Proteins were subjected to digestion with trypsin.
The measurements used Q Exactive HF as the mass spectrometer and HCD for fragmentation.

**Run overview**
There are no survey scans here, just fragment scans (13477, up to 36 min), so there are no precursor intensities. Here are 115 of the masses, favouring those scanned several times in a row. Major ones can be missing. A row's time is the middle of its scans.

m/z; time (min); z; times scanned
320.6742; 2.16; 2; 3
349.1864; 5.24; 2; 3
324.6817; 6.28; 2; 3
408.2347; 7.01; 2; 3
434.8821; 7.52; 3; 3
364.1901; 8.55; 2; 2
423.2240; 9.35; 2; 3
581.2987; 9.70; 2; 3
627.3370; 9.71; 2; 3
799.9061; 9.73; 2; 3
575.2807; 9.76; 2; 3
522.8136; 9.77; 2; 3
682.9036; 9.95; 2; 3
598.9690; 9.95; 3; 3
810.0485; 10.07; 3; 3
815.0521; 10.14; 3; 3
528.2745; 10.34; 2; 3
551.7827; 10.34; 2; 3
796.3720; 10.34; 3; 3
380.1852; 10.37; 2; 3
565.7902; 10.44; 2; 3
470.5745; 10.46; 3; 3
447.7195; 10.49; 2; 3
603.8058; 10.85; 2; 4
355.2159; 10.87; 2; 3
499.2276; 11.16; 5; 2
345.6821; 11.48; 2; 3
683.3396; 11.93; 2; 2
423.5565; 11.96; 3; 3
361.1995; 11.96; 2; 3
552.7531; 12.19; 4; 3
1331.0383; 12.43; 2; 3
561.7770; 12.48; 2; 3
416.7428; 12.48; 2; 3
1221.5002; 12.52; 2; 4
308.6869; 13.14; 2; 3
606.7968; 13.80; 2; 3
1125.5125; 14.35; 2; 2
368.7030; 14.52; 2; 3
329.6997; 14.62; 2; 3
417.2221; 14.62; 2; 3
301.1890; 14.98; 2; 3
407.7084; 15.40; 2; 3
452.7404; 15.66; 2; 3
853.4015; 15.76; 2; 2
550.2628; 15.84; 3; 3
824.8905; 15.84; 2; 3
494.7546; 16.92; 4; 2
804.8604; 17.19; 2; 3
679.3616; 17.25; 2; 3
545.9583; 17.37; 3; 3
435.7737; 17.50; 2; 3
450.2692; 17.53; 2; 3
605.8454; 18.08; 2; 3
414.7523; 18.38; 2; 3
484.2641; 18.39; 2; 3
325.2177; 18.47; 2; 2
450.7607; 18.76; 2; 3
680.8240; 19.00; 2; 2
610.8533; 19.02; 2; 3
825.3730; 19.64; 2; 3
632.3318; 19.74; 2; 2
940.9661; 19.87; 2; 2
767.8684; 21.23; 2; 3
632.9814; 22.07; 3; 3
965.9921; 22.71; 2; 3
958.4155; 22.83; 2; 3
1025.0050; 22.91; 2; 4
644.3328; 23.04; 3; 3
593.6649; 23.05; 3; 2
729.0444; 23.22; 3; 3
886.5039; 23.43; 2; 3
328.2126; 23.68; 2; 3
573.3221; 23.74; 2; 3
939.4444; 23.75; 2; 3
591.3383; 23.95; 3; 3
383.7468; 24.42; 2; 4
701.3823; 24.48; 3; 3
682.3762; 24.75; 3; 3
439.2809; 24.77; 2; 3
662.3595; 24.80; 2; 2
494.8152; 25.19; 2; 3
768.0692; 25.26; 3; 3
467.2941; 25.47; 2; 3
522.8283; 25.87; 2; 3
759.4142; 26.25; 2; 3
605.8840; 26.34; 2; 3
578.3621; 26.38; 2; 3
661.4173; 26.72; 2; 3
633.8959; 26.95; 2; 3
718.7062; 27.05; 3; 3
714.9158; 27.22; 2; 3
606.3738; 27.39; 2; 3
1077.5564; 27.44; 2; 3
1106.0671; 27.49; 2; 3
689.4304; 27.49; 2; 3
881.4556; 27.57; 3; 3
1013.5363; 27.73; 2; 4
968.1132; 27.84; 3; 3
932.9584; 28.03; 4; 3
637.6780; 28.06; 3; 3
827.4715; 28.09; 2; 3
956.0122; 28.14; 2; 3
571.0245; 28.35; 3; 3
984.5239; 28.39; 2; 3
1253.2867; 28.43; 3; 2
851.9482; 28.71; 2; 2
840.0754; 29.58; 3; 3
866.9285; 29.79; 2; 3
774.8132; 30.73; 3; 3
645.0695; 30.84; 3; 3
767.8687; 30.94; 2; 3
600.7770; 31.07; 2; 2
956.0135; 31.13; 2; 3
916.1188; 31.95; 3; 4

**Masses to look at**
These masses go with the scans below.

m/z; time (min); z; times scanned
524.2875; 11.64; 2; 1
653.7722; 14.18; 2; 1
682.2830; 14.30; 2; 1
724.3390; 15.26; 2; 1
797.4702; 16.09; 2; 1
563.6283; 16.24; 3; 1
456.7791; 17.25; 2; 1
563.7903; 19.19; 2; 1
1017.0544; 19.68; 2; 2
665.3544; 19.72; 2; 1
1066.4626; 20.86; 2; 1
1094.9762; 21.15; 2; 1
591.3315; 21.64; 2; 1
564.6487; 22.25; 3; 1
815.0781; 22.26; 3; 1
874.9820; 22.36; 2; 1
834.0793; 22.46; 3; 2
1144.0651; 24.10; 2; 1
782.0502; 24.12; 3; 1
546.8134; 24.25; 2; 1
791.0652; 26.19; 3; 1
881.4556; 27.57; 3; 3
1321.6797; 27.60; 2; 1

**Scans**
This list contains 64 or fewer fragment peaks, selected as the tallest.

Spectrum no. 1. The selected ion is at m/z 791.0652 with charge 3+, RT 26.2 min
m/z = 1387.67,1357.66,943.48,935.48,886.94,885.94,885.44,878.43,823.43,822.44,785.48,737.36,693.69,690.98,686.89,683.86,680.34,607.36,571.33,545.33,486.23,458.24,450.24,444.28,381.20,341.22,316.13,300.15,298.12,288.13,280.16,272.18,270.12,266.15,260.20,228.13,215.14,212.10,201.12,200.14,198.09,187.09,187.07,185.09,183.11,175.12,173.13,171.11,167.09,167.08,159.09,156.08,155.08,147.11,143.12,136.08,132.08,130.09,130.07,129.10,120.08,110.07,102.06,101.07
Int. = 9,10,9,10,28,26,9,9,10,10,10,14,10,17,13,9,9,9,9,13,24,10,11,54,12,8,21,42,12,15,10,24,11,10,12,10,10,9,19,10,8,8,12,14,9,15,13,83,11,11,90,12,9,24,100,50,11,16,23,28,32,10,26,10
Peak annotations:
102.06 imm E
129.10 y1-H2O
130.09 y1-NH3
136.08 imm Y
143.12 a2
147.11 y1
159.09 imm W
171.11 b2
201.12 y4-NH3 2+
260.20 y2
288.13 internal-EW-CO
298.12 internal-EW-H2O
300.15 b3
316.13 internal-EW
458.24 a4
486.23 b4
878.43 y16-NH3 2+
886.94 y16 2+
943.48 y17 2+
Candidate: GLEWLVVIW(diox)SDGSTTYNSALK (prob. 0.30)

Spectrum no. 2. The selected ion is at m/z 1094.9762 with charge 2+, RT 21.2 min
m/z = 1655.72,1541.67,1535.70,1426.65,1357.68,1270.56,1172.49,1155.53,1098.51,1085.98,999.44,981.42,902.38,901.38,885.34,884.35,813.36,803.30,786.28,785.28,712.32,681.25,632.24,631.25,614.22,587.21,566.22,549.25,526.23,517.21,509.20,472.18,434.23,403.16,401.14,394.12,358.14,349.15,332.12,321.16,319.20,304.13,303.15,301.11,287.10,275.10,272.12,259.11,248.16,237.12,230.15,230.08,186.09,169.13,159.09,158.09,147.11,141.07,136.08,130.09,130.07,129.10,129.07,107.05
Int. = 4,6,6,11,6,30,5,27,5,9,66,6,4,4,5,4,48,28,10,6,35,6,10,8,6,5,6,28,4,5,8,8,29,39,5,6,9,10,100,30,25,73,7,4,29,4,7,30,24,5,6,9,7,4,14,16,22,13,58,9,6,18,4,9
Peak annotations: nothing assigned
Candidate: not identified

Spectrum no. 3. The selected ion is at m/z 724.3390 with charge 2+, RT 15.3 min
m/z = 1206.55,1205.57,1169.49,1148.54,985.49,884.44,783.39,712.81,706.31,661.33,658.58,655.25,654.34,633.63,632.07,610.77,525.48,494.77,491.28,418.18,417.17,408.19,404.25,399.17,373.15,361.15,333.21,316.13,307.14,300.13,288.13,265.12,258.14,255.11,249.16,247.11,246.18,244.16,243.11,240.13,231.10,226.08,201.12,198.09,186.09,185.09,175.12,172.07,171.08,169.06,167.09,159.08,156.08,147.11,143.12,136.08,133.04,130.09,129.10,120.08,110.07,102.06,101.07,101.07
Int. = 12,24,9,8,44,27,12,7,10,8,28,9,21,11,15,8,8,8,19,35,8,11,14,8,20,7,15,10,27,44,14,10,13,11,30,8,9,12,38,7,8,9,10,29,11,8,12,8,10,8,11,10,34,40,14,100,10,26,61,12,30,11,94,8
Peak annotations:
101.07 a1
102.06 imm E
129.10 y1-H2O
130.09 y1-NH3
136.08 imm Y
147.11 y1
159.08 internal-SA
172.07 internal-NG
226.08 b2-NH3
231.10 internal-TE
240.13 internal-ASV-H2O
243.11 b2
246.18 y2
247.11 internal-YT-H2O
258.14 internal-ASV
265.12 internal-YT
300.13 b3
333.21 y3
404.25 y4
491.28 y5
654.34 y6
783.39 y7
884.44 y8
985.49 y9
1148.54 y10
1205.57 y11
Candidate: (cam)-ANGYTTEYSASVK (prob. 0.70)

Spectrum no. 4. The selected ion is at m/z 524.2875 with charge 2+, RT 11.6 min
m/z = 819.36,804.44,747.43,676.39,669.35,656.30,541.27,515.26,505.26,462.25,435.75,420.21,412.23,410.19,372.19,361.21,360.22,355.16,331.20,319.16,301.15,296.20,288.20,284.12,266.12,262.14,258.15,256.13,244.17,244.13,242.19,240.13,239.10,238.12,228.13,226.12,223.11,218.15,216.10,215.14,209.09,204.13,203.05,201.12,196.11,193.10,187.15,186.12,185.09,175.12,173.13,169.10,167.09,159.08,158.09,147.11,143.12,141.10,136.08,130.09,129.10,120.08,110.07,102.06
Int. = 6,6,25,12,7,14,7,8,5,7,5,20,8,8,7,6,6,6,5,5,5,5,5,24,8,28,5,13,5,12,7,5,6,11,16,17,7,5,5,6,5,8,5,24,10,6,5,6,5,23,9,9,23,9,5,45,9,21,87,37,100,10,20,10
Peak annotations:
129.10 y1-H2O
130.09 y1-NH3
147.11 y1
244.13 y2-H2O
262.14 y2
284.12 b2-NH3
301.15 b2
355.16 b3-NH3
361.21 y3
372.19 b3
462.25 y4
669.35 b6-H2O
676.39 y6
747.43 y7
Candidate: (cam)-DKATLTVDK (prob. 0.55) or DK(cam)ATLTVDK (prob. 0.10) or D(cam)KATLTVDK (prob. 0.10)

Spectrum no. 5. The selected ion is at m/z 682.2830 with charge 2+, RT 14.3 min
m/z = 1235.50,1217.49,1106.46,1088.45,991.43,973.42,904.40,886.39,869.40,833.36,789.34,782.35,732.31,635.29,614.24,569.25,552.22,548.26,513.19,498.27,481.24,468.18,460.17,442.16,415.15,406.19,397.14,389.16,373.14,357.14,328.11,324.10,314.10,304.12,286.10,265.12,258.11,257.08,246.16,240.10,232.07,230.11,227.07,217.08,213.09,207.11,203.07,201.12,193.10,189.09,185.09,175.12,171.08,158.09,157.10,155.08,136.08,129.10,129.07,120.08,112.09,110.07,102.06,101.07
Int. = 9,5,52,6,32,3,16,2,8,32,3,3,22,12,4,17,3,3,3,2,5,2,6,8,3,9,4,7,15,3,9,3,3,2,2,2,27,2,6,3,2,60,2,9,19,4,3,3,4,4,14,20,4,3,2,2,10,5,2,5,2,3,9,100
Peak annotations:
101.07 a1
102.06 imm E
112.09 imm R-NH3
129.07 b1
136.08 imm Y
158.09 y1-NH3
175.12 y1
203.07 internal-DS
230.11 a2
232.07 internal-C(cam)A
240.10 b2-H2O
246.16 y2
258.11 b2
265.12 internal-TY
324.10 internal-YC(cam)
373.14 b3
389.16 y3-NH3
406.19 y3
442.16 b4-H2O
460.17 b4
513.19 b5-H2O
552.22 y4-NH3
569.25 y4
614.24 b6-H2O
732.31 y5
833.36 y6
886.39 y7-H2O
904.40 y7
973.42 y8-H2O
991.43 y8
1088.45 y9-H2O
1106.46 y9
1217.49 y10-H2O
1235.50 y10
Candidate: (cam)-AEDSATYYC(cam)AR (prob. 0.85)

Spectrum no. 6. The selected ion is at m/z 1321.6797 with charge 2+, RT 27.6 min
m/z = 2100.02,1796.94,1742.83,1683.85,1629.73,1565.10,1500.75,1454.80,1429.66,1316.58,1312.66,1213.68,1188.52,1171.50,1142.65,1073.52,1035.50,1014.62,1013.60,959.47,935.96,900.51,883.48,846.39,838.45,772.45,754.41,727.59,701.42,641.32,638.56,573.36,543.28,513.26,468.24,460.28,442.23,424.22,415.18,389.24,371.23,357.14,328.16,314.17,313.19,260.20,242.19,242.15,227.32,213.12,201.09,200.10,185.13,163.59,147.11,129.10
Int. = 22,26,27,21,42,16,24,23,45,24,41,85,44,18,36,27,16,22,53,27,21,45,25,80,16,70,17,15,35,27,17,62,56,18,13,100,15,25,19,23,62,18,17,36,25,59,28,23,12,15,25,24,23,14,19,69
Peak annotations:
129.10 y1-H2O
147.11 y1
185.13 internal-IA
200.10 internal-QA
201.09 internal-AE
242.15 internal-QI
242.19 b2
260.20 y2
313.19 internal-QIA
314.17 internal-IAE
328.16 internal-QAQ
371.23 b3
389.24 y3
415.18 internal-LEGD
442.23 internal-QIAE
460.28 y4
543.28 b5
573.36 y5
701.42 y6
772.45 y7
846.39 b8
883.48 y8-NH3
900.51 y8
935.96 b17 2+
959.47 b9
1013.60 y9
1035.50 b19 2+
1073.52 b10
1142.65 y10
1171.50 b11-NH3
1188.52 b11
1213.68 y11
1312.66 precursor-H2O 2+
1316.58 b12
1429.66 b13
1454.80 y13
1629.73 b15
1742.83 b16
Candidate: KLEGDSTDLNDQIAELQAQIAELK (prob. 0.99)

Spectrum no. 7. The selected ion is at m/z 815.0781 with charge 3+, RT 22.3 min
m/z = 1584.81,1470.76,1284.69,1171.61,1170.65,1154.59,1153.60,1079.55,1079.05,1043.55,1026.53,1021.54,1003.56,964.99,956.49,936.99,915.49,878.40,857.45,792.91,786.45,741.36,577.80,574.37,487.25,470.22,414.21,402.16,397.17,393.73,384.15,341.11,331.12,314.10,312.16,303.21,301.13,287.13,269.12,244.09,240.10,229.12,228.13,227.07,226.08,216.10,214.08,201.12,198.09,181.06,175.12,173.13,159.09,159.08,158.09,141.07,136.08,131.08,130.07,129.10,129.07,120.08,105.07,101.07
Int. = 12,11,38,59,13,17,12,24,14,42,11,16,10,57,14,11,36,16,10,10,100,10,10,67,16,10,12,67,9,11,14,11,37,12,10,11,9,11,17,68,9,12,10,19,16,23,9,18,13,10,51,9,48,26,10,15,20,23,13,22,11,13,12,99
Peak annotations:
101.07 imm Q
131.08 a2
141.07 b2-H2O
158.09 y1-NH3
159.08 b2
159.09 imm W
173.13 internal-SL-CO
175.12 y1
198.09 internal-SQ-H2O
201.12 internal-SL
216.10 internal-SQ
228.13 internal-LN
229.12 internal-DI
244.09 internal-QD
269.12 b3-H2O
287.13 b3
301.13 internal-NW
303.21 y2
331.12 internal-SQD
384.15 b4-H2O
393.73 y7 2+
402.16 b4
414.21 internal-LNW
574.37 y5
577.80 y10-NH3 2+
786.45 y7
792.91 y13 2+
915.49 y8
956.49 y17-NH3 2+
964.99 y17 2+
1021.54 y18 2+
1026.53 y9-NH3
1043.55 y9
1079.05 y19 2+
1079.55 y19 2+ 13C
1153.60 y10-H2O
1154.59 y10-NH3
1171.61 y10
1284.69 y11
1470.76 y12
1584.81 y13
Candidate: ASQDIGSSLNWLQQEPDGTIKR (prob. 0.99)

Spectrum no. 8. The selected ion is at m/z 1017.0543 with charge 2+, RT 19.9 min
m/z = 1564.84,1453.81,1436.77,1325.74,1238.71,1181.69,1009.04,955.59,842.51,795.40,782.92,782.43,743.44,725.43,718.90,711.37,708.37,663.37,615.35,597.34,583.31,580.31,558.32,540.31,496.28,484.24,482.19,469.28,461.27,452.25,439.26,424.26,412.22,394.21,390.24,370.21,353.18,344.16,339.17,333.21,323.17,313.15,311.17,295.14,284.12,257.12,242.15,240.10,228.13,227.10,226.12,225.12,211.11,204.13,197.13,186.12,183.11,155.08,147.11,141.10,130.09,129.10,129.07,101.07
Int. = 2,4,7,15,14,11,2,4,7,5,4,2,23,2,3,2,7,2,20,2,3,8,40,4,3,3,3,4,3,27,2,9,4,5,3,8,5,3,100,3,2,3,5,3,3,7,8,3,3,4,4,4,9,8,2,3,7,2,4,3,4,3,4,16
Peak annotations:
101.07 imm Q
129.10 y1-H2O
130.09 y1-NH3
147.11 y1
155.08 internal-GP
183.11 a2
211.11 b2
226.12 internal-PQ
228.13 internal-VQ
242.15 internal-QL
257.12 internal-QQ
311.17 a3
333.21 y3
339.17 b3
344.16 internal-QQS
370.21 internal-QLQ
424.26 a4
452.25 b4
469.28 internal-VQLQ
580.31 b5
663.37 y13 2+
708.37 b6
718.90 y14-NH3 2+
782.43 y15-H2O 2+
782.92 y15-NH3 2+
795.40 b7
1181.69 y11
1238.71 y12
1325.74 y13
1436.77 y14-NH3
1453.81 y14
1564.84 y15-NH3
Candidate: (pyro)-QVQLQQSGPQLVRPGTSVK (prob. 0.90)

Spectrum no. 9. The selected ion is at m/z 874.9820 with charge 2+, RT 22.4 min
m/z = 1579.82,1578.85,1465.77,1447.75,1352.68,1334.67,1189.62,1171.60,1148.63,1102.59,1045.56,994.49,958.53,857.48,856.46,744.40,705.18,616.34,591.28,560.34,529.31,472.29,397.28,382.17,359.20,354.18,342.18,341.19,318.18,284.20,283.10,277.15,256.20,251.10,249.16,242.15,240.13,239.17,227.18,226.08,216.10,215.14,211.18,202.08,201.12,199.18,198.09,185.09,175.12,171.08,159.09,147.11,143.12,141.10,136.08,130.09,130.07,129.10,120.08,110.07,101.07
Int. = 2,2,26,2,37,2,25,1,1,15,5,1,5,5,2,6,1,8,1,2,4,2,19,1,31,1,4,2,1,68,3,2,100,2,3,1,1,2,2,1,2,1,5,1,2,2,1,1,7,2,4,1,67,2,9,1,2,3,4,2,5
Peak annotations:
101.07 imm Q
136.08 imm Y
143.12 a1
175.12 y1
185.09 internal-PS
198.09 internal-QS-H2O
199.18 internal-LI-CO
215.14 internal-TL
216.10 internal-QS
227.18 internal-LI
242.15 internal-LQ
249.16 internal-IY-CO
251.10 internal-YS
256.20 a2
277.15 internal-IY
284.20 b2
341.19 y3-H2O
342.18 y3-NH3
359.20 y3
397.28 b3
472.29 y4
529.31 y5
560.34 b4
616.34 y6
744.40 y7
857.48 y8
958.53 y9
1045.56 y10
1102.59 y11
1171.60 y12-H2O
1189.62 y12
1334.67 y13-H2O
1352.68 y13
1447.75 y14-H2O
1465.77 y14
1578.85 y15
Candidate: (cam)-LLIYSGSTLQSGIPSR (prob. 0.85)

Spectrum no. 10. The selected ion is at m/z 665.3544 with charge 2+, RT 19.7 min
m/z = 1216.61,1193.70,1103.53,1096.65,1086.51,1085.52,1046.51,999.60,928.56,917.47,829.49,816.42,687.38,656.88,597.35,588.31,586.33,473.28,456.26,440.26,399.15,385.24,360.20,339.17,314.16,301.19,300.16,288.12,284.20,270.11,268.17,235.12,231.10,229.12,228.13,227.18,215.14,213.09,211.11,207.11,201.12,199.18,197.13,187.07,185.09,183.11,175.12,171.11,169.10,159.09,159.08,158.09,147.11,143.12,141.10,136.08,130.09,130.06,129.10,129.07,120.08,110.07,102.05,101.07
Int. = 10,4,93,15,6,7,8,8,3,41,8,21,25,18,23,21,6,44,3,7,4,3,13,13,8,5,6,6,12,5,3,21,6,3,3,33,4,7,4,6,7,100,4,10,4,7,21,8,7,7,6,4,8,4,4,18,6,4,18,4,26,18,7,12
Peak annotations:
101.07 imm Q
102.05 imm E
143.12 internal-LG-CO
158.09 y1-NH3
159.08 internal-GE-CO
171.11 internal-LG
175.12 y1
187.07 internal-GE
199.18 a2
201.12 internal-EV-CO
211.11 internal-EV-H2O
213.09 internal-ET-H2O
227.18 b2
229.12 internal-EV
231.10 internal-ET
270.11 internal-GET-H2O
284.20 b3
288.12 internal-GET
300.16 internal-LGE
360.20 y3
456.26 y4-NH3
473.28 y4
588.31 y5
687.38 y6
816.42 y7
917.47 y8
1046.51 y9
1085.52 y10-H2O
1086.51 y10-NH3
1103.53 y10
1216.61 y11
Candidate: ILGETEVDLGQR (prob. 0.99)
Another precursor seems to contribute: HPPAVYLLPPAR (2+, m/z 665.88): b2 235.12, y4 440.26, y7 829.49, y8 928.56, y9 999.60, y10 1096.65, y11 1193.70

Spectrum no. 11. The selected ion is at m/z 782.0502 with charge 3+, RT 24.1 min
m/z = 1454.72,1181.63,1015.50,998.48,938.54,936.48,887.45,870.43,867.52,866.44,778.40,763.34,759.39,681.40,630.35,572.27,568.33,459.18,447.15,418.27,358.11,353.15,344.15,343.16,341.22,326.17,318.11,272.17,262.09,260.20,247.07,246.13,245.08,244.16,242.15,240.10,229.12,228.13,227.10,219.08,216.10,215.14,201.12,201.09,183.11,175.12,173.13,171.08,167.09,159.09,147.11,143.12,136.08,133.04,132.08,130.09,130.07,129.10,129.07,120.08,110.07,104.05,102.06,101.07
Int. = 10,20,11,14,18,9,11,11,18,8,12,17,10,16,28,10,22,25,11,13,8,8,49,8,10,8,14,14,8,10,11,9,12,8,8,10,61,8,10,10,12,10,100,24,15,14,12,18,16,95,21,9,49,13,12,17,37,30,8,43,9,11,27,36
Peak annotations:
101.07 a1
102.06 imm E
129.07 b1
129.10 y1-H2O
130.09 y1-NH3
147.11 y1
159.09 imm W
201.12 y4-NH3 2+
216.10 b2
260.20 y2
418.27 y4
459.18 b4
572.27 b5
630.35 y6
759.39 y7
870.43 y8-NH3
887.45 y8
998.48 y9-NH3
1015.50 y9
Candidate: (cam)-ASQDIGSSLNWLQQEPDGTIK (prob. 0.85)

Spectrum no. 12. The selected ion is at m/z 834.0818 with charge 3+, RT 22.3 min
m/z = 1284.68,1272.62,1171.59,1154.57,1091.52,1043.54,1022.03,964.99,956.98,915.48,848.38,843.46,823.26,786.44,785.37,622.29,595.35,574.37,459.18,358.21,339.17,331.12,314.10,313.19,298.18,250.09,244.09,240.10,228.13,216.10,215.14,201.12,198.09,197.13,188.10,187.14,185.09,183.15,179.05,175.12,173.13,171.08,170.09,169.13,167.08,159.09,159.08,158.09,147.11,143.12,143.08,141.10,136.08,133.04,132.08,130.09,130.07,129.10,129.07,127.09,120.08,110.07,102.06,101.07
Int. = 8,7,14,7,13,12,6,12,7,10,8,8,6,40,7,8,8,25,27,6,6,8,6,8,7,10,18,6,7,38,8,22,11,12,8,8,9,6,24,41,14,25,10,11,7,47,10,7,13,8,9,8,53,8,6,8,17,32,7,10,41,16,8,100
Peak annotations:
101.07 a1
102.06 imm E
129.07 b1
158.09 y1-NH3
159.08 internal-GT
159.09 imm W
173.13 internal-SL-CO
175.12 y1
187.14 internal-TI-CO
188.10 a2
197.13 internal-TI-H2O
198.09 b2-H2O
201.12 internal-SL
215.14 internal-TI
216.10 b2
228.13 internal-LN
244.09 internal-QD
331.12 internal-SQD
459.18 b4
574.37 y5
786.44 y7
915.48 y8
964.99 y17 2+
1043.54 y9
1154.57 y10-NH3
1171.59 y10
1284.68 y11
Candidate: (cam)-ASQDIGSSLNWLQQEPDGTIKR (prob. 0.40)

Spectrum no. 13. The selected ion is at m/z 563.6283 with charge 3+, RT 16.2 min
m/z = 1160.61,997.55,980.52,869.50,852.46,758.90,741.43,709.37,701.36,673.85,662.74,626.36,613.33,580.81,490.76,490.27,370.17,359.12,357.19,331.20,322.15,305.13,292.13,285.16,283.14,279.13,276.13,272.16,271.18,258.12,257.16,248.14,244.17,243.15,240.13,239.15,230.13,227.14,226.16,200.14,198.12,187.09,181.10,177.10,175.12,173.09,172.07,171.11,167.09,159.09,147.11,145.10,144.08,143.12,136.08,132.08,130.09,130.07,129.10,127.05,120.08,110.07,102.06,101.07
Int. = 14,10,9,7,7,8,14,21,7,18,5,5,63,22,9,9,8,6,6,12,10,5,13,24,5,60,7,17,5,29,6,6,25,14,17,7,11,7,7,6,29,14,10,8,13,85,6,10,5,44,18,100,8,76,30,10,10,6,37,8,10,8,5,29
Peak annotations:
101.07 imm Q
129.10 y1-H2O
130.09 y1-NH3
136.08 imm Y
143.12 internal-AV-CO
145.10 a2
147.11 y1
159.09 imm W
171.11 internal-AV
173.09 b2
226.16 y2-H2O
227.14 y2-NH3
230.13 y4 2+
244.17 y2
257.16 internal-QK
258.12 internal-AW
272.16 b3
283.14 internal-PGQ
292.13 internal-YQ
331.20 y3
357.19 internal-VAW
370.17 internal-PGQS
490.27 y9-H2O 2+
490.76 y9-NH3 2+
580.81 y10 2+
613.33 y6
673.85 y11 2+
709.37 y12 2+
741.43 y7
758.90 y13 2+
852.46 y8-NH3
980.52 y9-NH3
997.55 y9
1160.61 y10
Candidate: TAVAWYQQKPGQSPK (prob. 0.99)

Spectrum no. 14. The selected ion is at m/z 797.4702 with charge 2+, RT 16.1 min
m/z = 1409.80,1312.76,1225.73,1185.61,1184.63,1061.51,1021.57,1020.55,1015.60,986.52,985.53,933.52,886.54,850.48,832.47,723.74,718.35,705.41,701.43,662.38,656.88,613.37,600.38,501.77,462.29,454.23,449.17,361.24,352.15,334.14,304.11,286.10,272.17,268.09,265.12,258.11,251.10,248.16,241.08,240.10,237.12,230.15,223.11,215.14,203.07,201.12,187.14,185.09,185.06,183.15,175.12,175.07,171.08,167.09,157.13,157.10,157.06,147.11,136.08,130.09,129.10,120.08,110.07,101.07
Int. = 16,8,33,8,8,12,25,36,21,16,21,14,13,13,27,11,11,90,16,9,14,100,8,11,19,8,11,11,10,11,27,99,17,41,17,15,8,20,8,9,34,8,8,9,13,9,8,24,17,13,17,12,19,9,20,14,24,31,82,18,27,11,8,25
Peak annotations:
157.13 a2
175.12 y1
272.17 y2
600.38 y5
613.37 y10 2+
656.88 y11 2+
701.43 y6
705.41 y12 2+
886.54 y7
1015.60 y8
1225.73 y10
1312.76 y11
1409.80 y12
Candidate: ALPSPIEK(cam)TISKPR (prob. 0.75)

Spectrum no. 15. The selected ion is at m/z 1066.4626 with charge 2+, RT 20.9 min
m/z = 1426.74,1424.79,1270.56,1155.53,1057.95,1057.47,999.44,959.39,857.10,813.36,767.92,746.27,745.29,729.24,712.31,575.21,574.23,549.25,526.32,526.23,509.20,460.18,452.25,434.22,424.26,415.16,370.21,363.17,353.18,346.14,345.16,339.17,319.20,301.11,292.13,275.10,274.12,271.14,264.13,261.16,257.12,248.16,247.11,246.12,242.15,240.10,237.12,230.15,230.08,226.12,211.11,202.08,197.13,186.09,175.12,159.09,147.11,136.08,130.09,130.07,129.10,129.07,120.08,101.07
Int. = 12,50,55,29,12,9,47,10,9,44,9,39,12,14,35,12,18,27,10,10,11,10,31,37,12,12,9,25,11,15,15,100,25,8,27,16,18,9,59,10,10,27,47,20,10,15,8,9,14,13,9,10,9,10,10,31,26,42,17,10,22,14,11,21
Peak annotations:
101.07 a1
129.10 y1-H2O
130.09 y1-NH3
136.08 imm Y
147.11 y1
159.09 imm W
186.09 internal-AN
230.08 internal-ND
230.15 y2-H2O
248.16 y2
264.13 a2
271.14 internal-NGV
274.12 b2-H2O
275.10 b2-NH3
292.13 b2
301.11 internal-AND
319.20 y3
345.16 b3-H2O
346.14 b3-NH3
363.17 b3
415.16 internal-ANDN
434.22 y4
460.18 b4-NH3
549.25 y5
574.23 b5-H2O
575.21 b5-NH3
712.31 y6
745.29 b7-H2O
746.27 b7-NH3
813.36 y7
959.39 b9-H2O
999.44 y8
1057.47 precursor-H2O 2+
1057.95 precursor-NH3 2+
1155.53 y10
1270.56 y11
Candidate: QYANDNGVDGVWTYDDATK (prob. 0.99)

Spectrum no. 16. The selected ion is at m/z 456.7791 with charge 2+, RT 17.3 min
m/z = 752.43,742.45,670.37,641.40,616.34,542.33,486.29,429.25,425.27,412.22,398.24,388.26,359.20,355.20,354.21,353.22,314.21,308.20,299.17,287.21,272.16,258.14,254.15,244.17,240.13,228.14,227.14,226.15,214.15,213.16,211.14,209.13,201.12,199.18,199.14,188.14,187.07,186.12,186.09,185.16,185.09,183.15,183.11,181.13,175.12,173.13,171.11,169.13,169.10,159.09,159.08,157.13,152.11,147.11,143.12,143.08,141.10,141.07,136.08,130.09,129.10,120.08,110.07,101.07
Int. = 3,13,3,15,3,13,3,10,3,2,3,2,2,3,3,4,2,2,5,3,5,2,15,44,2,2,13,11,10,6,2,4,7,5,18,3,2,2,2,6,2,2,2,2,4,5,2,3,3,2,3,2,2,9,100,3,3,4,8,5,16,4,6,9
Peak annotations:
101.07 imm Q
129.10 y1-H2O
130.09 y1-NH3
143.12 a1
147.11 y1
171.11 b1
173.13 internal-TV-CO
183.11 internal-TV-H2O
185.16 internal-VL-CO
186.09 internal-GQ
201.12 internal-TV
213.16 internal-VL
226.15 y2-H2O
227.14 y2-NH3
244.17 y2
254.15 b2-H2O
272.16 b2
299.17 internal-LGQ
314.21 internal-TVL
353.22 b3-H2O
354.21 y3-H2O
355.20 y3-NH3
398.24 internal-VLGQ
412.22 y4-NH3
429.25 y4
542.33 y5
641.40 y6
742.45 y7
Candidate: (cam)-LTVLGQPK (prob. 0.90)

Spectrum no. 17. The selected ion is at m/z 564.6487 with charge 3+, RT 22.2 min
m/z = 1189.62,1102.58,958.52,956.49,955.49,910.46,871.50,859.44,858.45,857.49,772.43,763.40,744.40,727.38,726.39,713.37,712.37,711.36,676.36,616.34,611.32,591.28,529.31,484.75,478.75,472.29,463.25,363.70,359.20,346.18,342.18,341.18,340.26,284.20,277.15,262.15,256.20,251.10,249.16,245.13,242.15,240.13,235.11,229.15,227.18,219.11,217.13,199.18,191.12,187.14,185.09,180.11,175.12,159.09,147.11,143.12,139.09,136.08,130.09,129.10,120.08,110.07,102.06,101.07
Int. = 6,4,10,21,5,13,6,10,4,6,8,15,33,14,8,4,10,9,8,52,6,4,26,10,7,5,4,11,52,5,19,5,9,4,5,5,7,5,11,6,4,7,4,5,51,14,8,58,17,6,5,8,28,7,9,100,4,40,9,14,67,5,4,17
Relative to scan 9, this peptide measures about 57.03 Da lighter. The peaks in common include that scan's y3, y4, y5, y6, y7, y8, y11 and y12. Moved by the same mass: that scan's b2 to 227.18, b3 to 340.26.
Peak annotations:
101.07 imm Q
136.08 imm Y
175.12 y1
180.11 y3 2+
185.09 internal-PS
199.18 a2
227.18 b2
242.15 internal-LQ
245.13 y2-NH3
249.16 internal-IY-CO
251.10 internal-YS
262.15 y2
277.15 internal-IY
340.26 b3
342.18 y3-NH3
359.20 y3
363.70 y7-H2O 2+
472.29 y4
529.31 y5
616.34 y6
726.39 y7-H2O
727.38 y7-NH3
744.40 y7
857.49 y8
1102.58 y11
1189.62 y12
Candidate: LLIYSGSTLQSGIPSR (prob. 0.99)

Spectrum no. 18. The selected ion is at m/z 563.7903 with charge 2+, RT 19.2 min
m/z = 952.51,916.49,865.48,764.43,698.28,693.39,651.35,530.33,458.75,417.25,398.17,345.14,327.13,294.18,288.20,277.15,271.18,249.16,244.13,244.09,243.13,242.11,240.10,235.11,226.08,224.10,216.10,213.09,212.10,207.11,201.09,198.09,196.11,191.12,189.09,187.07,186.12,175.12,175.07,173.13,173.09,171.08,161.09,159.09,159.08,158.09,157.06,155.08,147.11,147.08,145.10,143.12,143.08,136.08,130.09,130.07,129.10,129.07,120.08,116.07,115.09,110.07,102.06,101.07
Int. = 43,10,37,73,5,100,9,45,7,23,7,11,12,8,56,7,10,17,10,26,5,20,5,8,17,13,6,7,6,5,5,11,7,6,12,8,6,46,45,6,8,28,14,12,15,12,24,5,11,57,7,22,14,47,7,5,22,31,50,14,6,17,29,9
Peak annotations:
102.06 imm E
136.08 imm Y
145.10 internal-TA-CO
147.08 a2
155.08 internal-TA-H2O
157.06 b2-H2O
158.09 y1-NH3
161.09 internal-ST-CO
171.08 internal-ST-H2O
173.09 internal-TA
175.07 b2
175.12 y1
189.09 internal-ST
207.11 internal-AY-CO
235.11 internal-AY
243.13 internal-LE
244.09 b3-H2O
249.16 internal-YL-CO
271.18 y2-NH3
277.15 internal-YL
288.20 y2
345.14 b4-H2O
417.25 y3
530.33 y4
693.39 y5
764.43 y6
865.48 y7
952.51 y8
Candidate: SSSTAYLELR (prob. 0.99)

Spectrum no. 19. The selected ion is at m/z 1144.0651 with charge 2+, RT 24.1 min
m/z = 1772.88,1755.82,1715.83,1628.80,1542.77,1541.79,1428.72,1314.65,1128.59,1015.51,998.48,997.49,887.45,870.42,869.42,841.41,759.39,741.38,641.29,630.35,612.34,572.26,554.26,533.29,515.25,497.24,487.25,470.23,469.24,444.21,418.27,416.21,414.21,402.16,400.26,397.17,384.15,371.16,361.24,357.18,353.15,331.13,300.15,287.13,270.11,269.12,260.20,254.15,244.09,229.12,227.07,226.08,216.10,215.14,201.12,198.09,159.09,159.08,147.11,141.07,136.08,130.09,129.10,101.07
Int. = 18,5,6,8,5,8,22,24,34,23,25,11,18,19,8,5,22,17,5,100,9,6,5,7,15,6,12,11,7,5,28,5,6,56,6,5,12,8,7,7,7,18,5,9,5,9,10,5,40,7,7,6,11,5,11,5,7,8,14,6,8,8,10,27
Compared with scan 11, this peptide measures about 57.01 Da lighter. The peaks in common include scan 11's y1, y2, y4, y6, y7, y8 and y9. Moved by the same mass: that scan's b4 to 402.16, b5 to 515.25.
Peak annotations:
101.07 imm Q
129.10 y1-H2O
130.09 y1-NH3
141.07 b2-H2O
147.11 y1
159.08 b2
159.09 imm W
198.09 internal-SQ-H2O
201.12 internal-SL
215.14 internal-TI
216.10 internal-SQ
229.12 internal-DI
244.09 internal-QD
260.20 y2
269.12 b3-H2O
270.11 b3-NH3
287.13 b3
331.13 internal-SQD
357.18 internal-QDI
361.24 y3
371.16 internal-PDGT
384.15 b4-H2O
400.26 y4-H2O
402.16 b4
418.27 y4
444.21 internal-SQDI
487.25 a5
497.24 b5-H2O
515.25 b5
533.29 y5
554.26 b6-H2O
572.26 b6
612.34 y6-H2O
630.35 y6
641.29 b7-H2O
741.38 y7-H2O
759.39 y7
841.41 b9-H2O
870.42 y8-NH3
887.45 y8
997.49 y9-H2O
998.48 y9-NH3
1015.51 y9
1128.59 y10
1314.65 y11
1428.72 y12
1541.79 y13
1772.88 y16
Candidate: ASQDIGSSLNWLQQEPDGTIK (prob. 0.99)

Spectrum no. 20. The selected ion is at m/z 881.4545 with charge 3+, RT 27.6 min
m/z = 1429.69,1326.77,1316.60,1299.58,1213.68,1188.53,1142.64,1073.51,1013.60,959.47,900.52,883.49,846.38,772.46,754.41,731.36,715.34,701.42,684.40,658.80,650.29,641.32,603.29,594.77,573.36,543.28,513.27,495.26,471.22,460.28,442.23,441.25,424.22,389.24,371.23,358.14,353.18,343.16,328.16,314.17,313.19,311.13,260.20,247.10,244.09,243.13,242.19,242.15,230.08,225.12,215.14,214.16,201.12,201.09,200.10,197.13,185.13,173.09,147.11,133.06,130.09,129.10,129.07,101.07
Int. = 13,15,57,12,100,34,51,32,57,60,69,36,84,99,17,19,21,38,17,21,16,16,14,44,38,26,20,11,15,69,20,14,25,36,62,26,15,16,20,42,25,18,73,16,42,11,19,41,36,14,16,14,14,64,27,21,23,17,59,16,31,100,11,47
The same neutral mass as scan 6, at another charge and at about the same time. Recurring here: that scan's y4, y5, y6, y7, y8, y9, y10 and y11.
Peak annotations:
101.07 imm Q
129.10 y1-H2O
130.09 y1-NH3
147.11 y1
173.09 internal-AE-CO
185.13 internal-IA
200.10 internal-QA
201.09 internal-AE
214.16 internal-QI-CO
215.14 internal-LE-CO
225.12 internal-LE-H2O
230.08 internal-ND
242.15 internal-QI
242.19 b2
243.13 internal-LE
244.09 internal-DQ
260.20 y2
313.19 internal-QIA
314.17 internal-IAE
328.16 internal-QAQ
343.16 internal-DLN
358.14 internal-NDQ
371.23 b3
389.24 y3
441.25 internal-LQAQ
442.23 internal-QIAE
460.28 y4
471.22 internal-LNDQ
543.28 b5
573.36 y5
594.77 b11 2+
650.29 b12-NH3 2+
658.80 b12 2+
701.42 y6
715.34 b13 2+
731.36 b7
772.46 y7
846.38 b8
883.49 y8-NH3
900.52 y8
959.47 b9
1013.60 y9
1073.51 b10
1142.64 y10
1188.53 b11
1213.68 y11
1299.58 b12-NH3
1316.60 b12
1326.77 y12
1429.69 b13
Candidate: KLEGDSTDLNDQIAELQAQIAELK (prob. 0.99)

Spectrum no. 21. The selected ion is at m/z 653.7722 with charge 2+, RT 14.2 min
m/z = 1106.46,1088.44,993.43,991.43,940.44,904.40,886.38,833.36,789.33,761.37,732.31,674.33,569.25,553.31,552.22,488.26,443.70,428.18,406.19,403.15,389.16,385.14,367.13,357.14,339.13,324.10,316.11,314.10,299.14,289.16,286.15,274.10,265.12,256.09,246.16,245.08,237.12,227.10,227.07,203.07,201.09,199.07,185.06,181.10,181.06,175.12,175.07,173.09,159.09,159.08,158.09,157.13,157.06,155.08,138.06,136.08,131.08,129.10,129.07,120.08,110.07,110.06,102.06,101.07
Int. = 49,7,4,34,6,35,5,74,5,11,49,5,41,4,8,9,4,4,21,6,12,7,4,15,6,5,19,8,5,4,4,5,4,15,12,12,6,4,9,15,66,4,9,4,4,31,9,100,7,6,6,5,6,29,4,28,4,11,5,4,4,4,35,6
Relative to scan 5, this peptide measures about 57.02 Da lighter. Shared peaks include scan 5's y2, y3, y4, y5, y6, y7, y8 and y9. Shifted by that mass: scan 5's b2 to 201.09, b3 to 316.11, b4 to 403.15.
Peak annotations:
102.06 imm E
131.08 internal-SA-CO
136.08 imm Y
158.09 y1-NH3
159.08 internal-SA
173.09 a2
175.07 internal-DS-CO
175.12 y1
185.06 internal-DS-H2O
201.09 b2
203.07 internal-DS
227.07 internal-ED-H2O
237.12 internal-TY-CO
245.08 internal-ED
246.16 y2
256.09 internal-DSA-H2O
265.12 internal-TY
274.10 internal-DSA
316.11 b3
324.10 internal-YC(cam)
385.14 b4-H2O
389.16 y3-NH3
403.15 b4
406.19 y3
428.18 internal-TYY
443.70 y7-H2O 2+
552.22 y4-NH3
569.25 y4
732.31 y5
833.36 y6
886.38 y7-H2O
904.40 y7
991.43 y8
1088.44 y9-H2O
1106.46 y9
Candidate: AEDSATYYC(cam)AR (prob. 0.99)

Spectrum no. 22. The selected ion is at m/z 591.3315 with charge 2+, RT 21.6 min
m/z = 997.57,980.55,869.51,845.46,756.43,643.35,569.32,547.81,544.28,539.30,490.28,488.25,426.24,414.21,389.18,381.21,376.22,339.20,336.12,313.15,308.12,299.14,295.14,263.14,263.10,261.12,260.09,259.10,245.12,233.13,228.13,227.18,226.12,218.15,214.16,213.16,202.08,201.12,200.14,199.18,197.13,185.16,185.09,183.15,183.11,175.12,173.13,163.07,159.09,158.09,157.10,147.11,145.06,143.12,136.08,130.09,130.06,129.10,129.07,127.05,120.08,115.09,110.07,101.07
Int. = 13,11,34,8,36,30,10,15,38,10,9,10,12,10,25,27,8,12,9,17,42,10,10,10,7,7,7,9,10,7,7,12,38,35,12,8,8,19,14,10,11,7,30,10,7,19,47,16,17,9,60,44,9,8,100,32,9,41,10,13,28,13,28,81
Peak annotations:
101.07 imm Q
129.10 y1-H2O
130.09 y1-NH3
136.08 imm Y
147.11 y1
157.10 a2
185.09 b2
185.16 internal-LV-CO
199.18 internal-LL-CO
200.14 y2-H2O
201.12 y2-NH3
213.16 internal-LV
218.15 y2
226.12 internal-PQ
227.18 internal-LL
263.14 internal-VY
295.14 b3-H2O
313.15 b3
339.20 internal-PQL
376.22 internal-LVY
381.21 y3
539.30 y9-NH3 2+
544.28 y4
547.81 y9 2+
643.35 y5
756.43 y6
869.51 y7
980.55 y8-NH3
997.57 y8
Candidate: SPQLLVYYAK (prob. 0.75)

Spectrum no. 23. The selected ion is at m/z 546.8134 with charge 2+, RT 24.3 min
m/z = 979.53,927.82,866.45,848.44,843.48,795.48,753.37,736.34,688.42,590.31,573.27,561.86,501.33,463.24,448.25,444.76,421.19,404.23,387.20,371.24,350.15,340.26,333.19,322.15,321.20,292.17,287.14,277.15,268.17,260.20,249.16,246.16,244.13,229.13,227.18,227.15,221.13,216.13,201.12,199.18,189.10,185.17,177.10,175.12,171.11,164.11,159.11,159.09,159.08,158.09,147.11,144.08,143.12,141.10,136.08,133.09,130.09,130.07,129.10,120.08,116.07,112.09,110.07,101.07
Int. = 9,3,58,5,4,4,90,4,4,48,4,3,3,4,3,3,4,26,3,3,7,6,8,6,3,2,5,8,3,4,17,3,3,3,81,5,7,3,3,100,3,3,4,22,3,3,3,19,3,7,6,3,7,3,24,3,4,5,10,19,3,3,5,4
Peak annotations:
112.09 imm R-NH3
136.08 imm Y
158.09 y1-NH3
159.08 internal-AS
159.09 imm W
175.12 y1
199.18 a2
227.18 b2
229.13 y2-NH3
246.16 y2
249.16 internal-IY-CO
277.15 internal-IY
287.14 y5-NH3 2+
322.15 internal-YW-CO
333.19 y3
340.26 b3
350.15 internal-YW
387.20 y4-NH3
404.23 y4
421.19 internal-YWA
463.24 internal-IYW
590.31 y5
736.34 y6-NH3
753.37 y6
848.44 y7-H2O
866.45 y7
979.53 y8
Candidate: LLIYWASAR (prob. 0.99)

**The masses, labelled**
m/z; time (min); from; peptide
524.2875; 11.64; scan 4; (cam)-DKATLTVDK (uncertain)
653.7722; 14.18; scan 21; AEDSATYYC(cam)AR
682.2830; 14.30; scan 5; (cam)-AEDSATYYC(cam)AR
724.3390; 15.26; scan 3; (cam)-ANGYTTEYSASVK (uncertain)
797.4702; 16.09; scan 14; ALPSPIEK(cam)TISKPR (uncertain)
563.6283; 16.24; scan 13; TAVAWYQQKPGQSPK
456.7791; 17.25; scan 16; (cam)-LTVLGQPK
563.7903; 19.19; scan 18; SSSTAYLELR
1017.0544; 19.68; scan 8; (pyro)-QVQLQQSGPQLVRPGTSVK
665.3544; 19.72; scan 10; ILGETEVDLGQR
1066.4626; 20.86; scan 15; QYANDNGVDGVWTYDDATK
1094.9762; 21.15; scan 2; not assigned
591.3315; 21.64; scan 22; SPQLLVYYAK (uncertain)
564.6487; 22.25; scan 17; LLIYSGSTLQSGIPSR
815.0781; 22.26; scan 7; ASQDIGSSLNWLQQEPDGTIKR
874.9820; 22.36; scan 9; (cam)-LLIYSGSTLQSGIPSR
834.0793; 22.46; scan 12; (cam)-ASQDIGSSLNWLQQEPDGTIKR (only a guess)
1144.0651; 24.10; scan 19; ASQDIGSSLNWLQQEPDGTIK
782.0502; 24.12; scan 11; (cam)-ASQDIGSSLNWLQQEPDGTIK
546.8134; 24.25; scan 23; LLIYWASAR
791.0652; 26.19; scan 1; GLEWLVVIW(diox)SDGSTTYNSALK (only a guess)
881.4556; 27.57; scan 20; KLEGDSTDLNDQIAELQAQIAELK
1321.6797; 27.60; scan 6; KLEGDSTDLNDQIAELQAQIAELK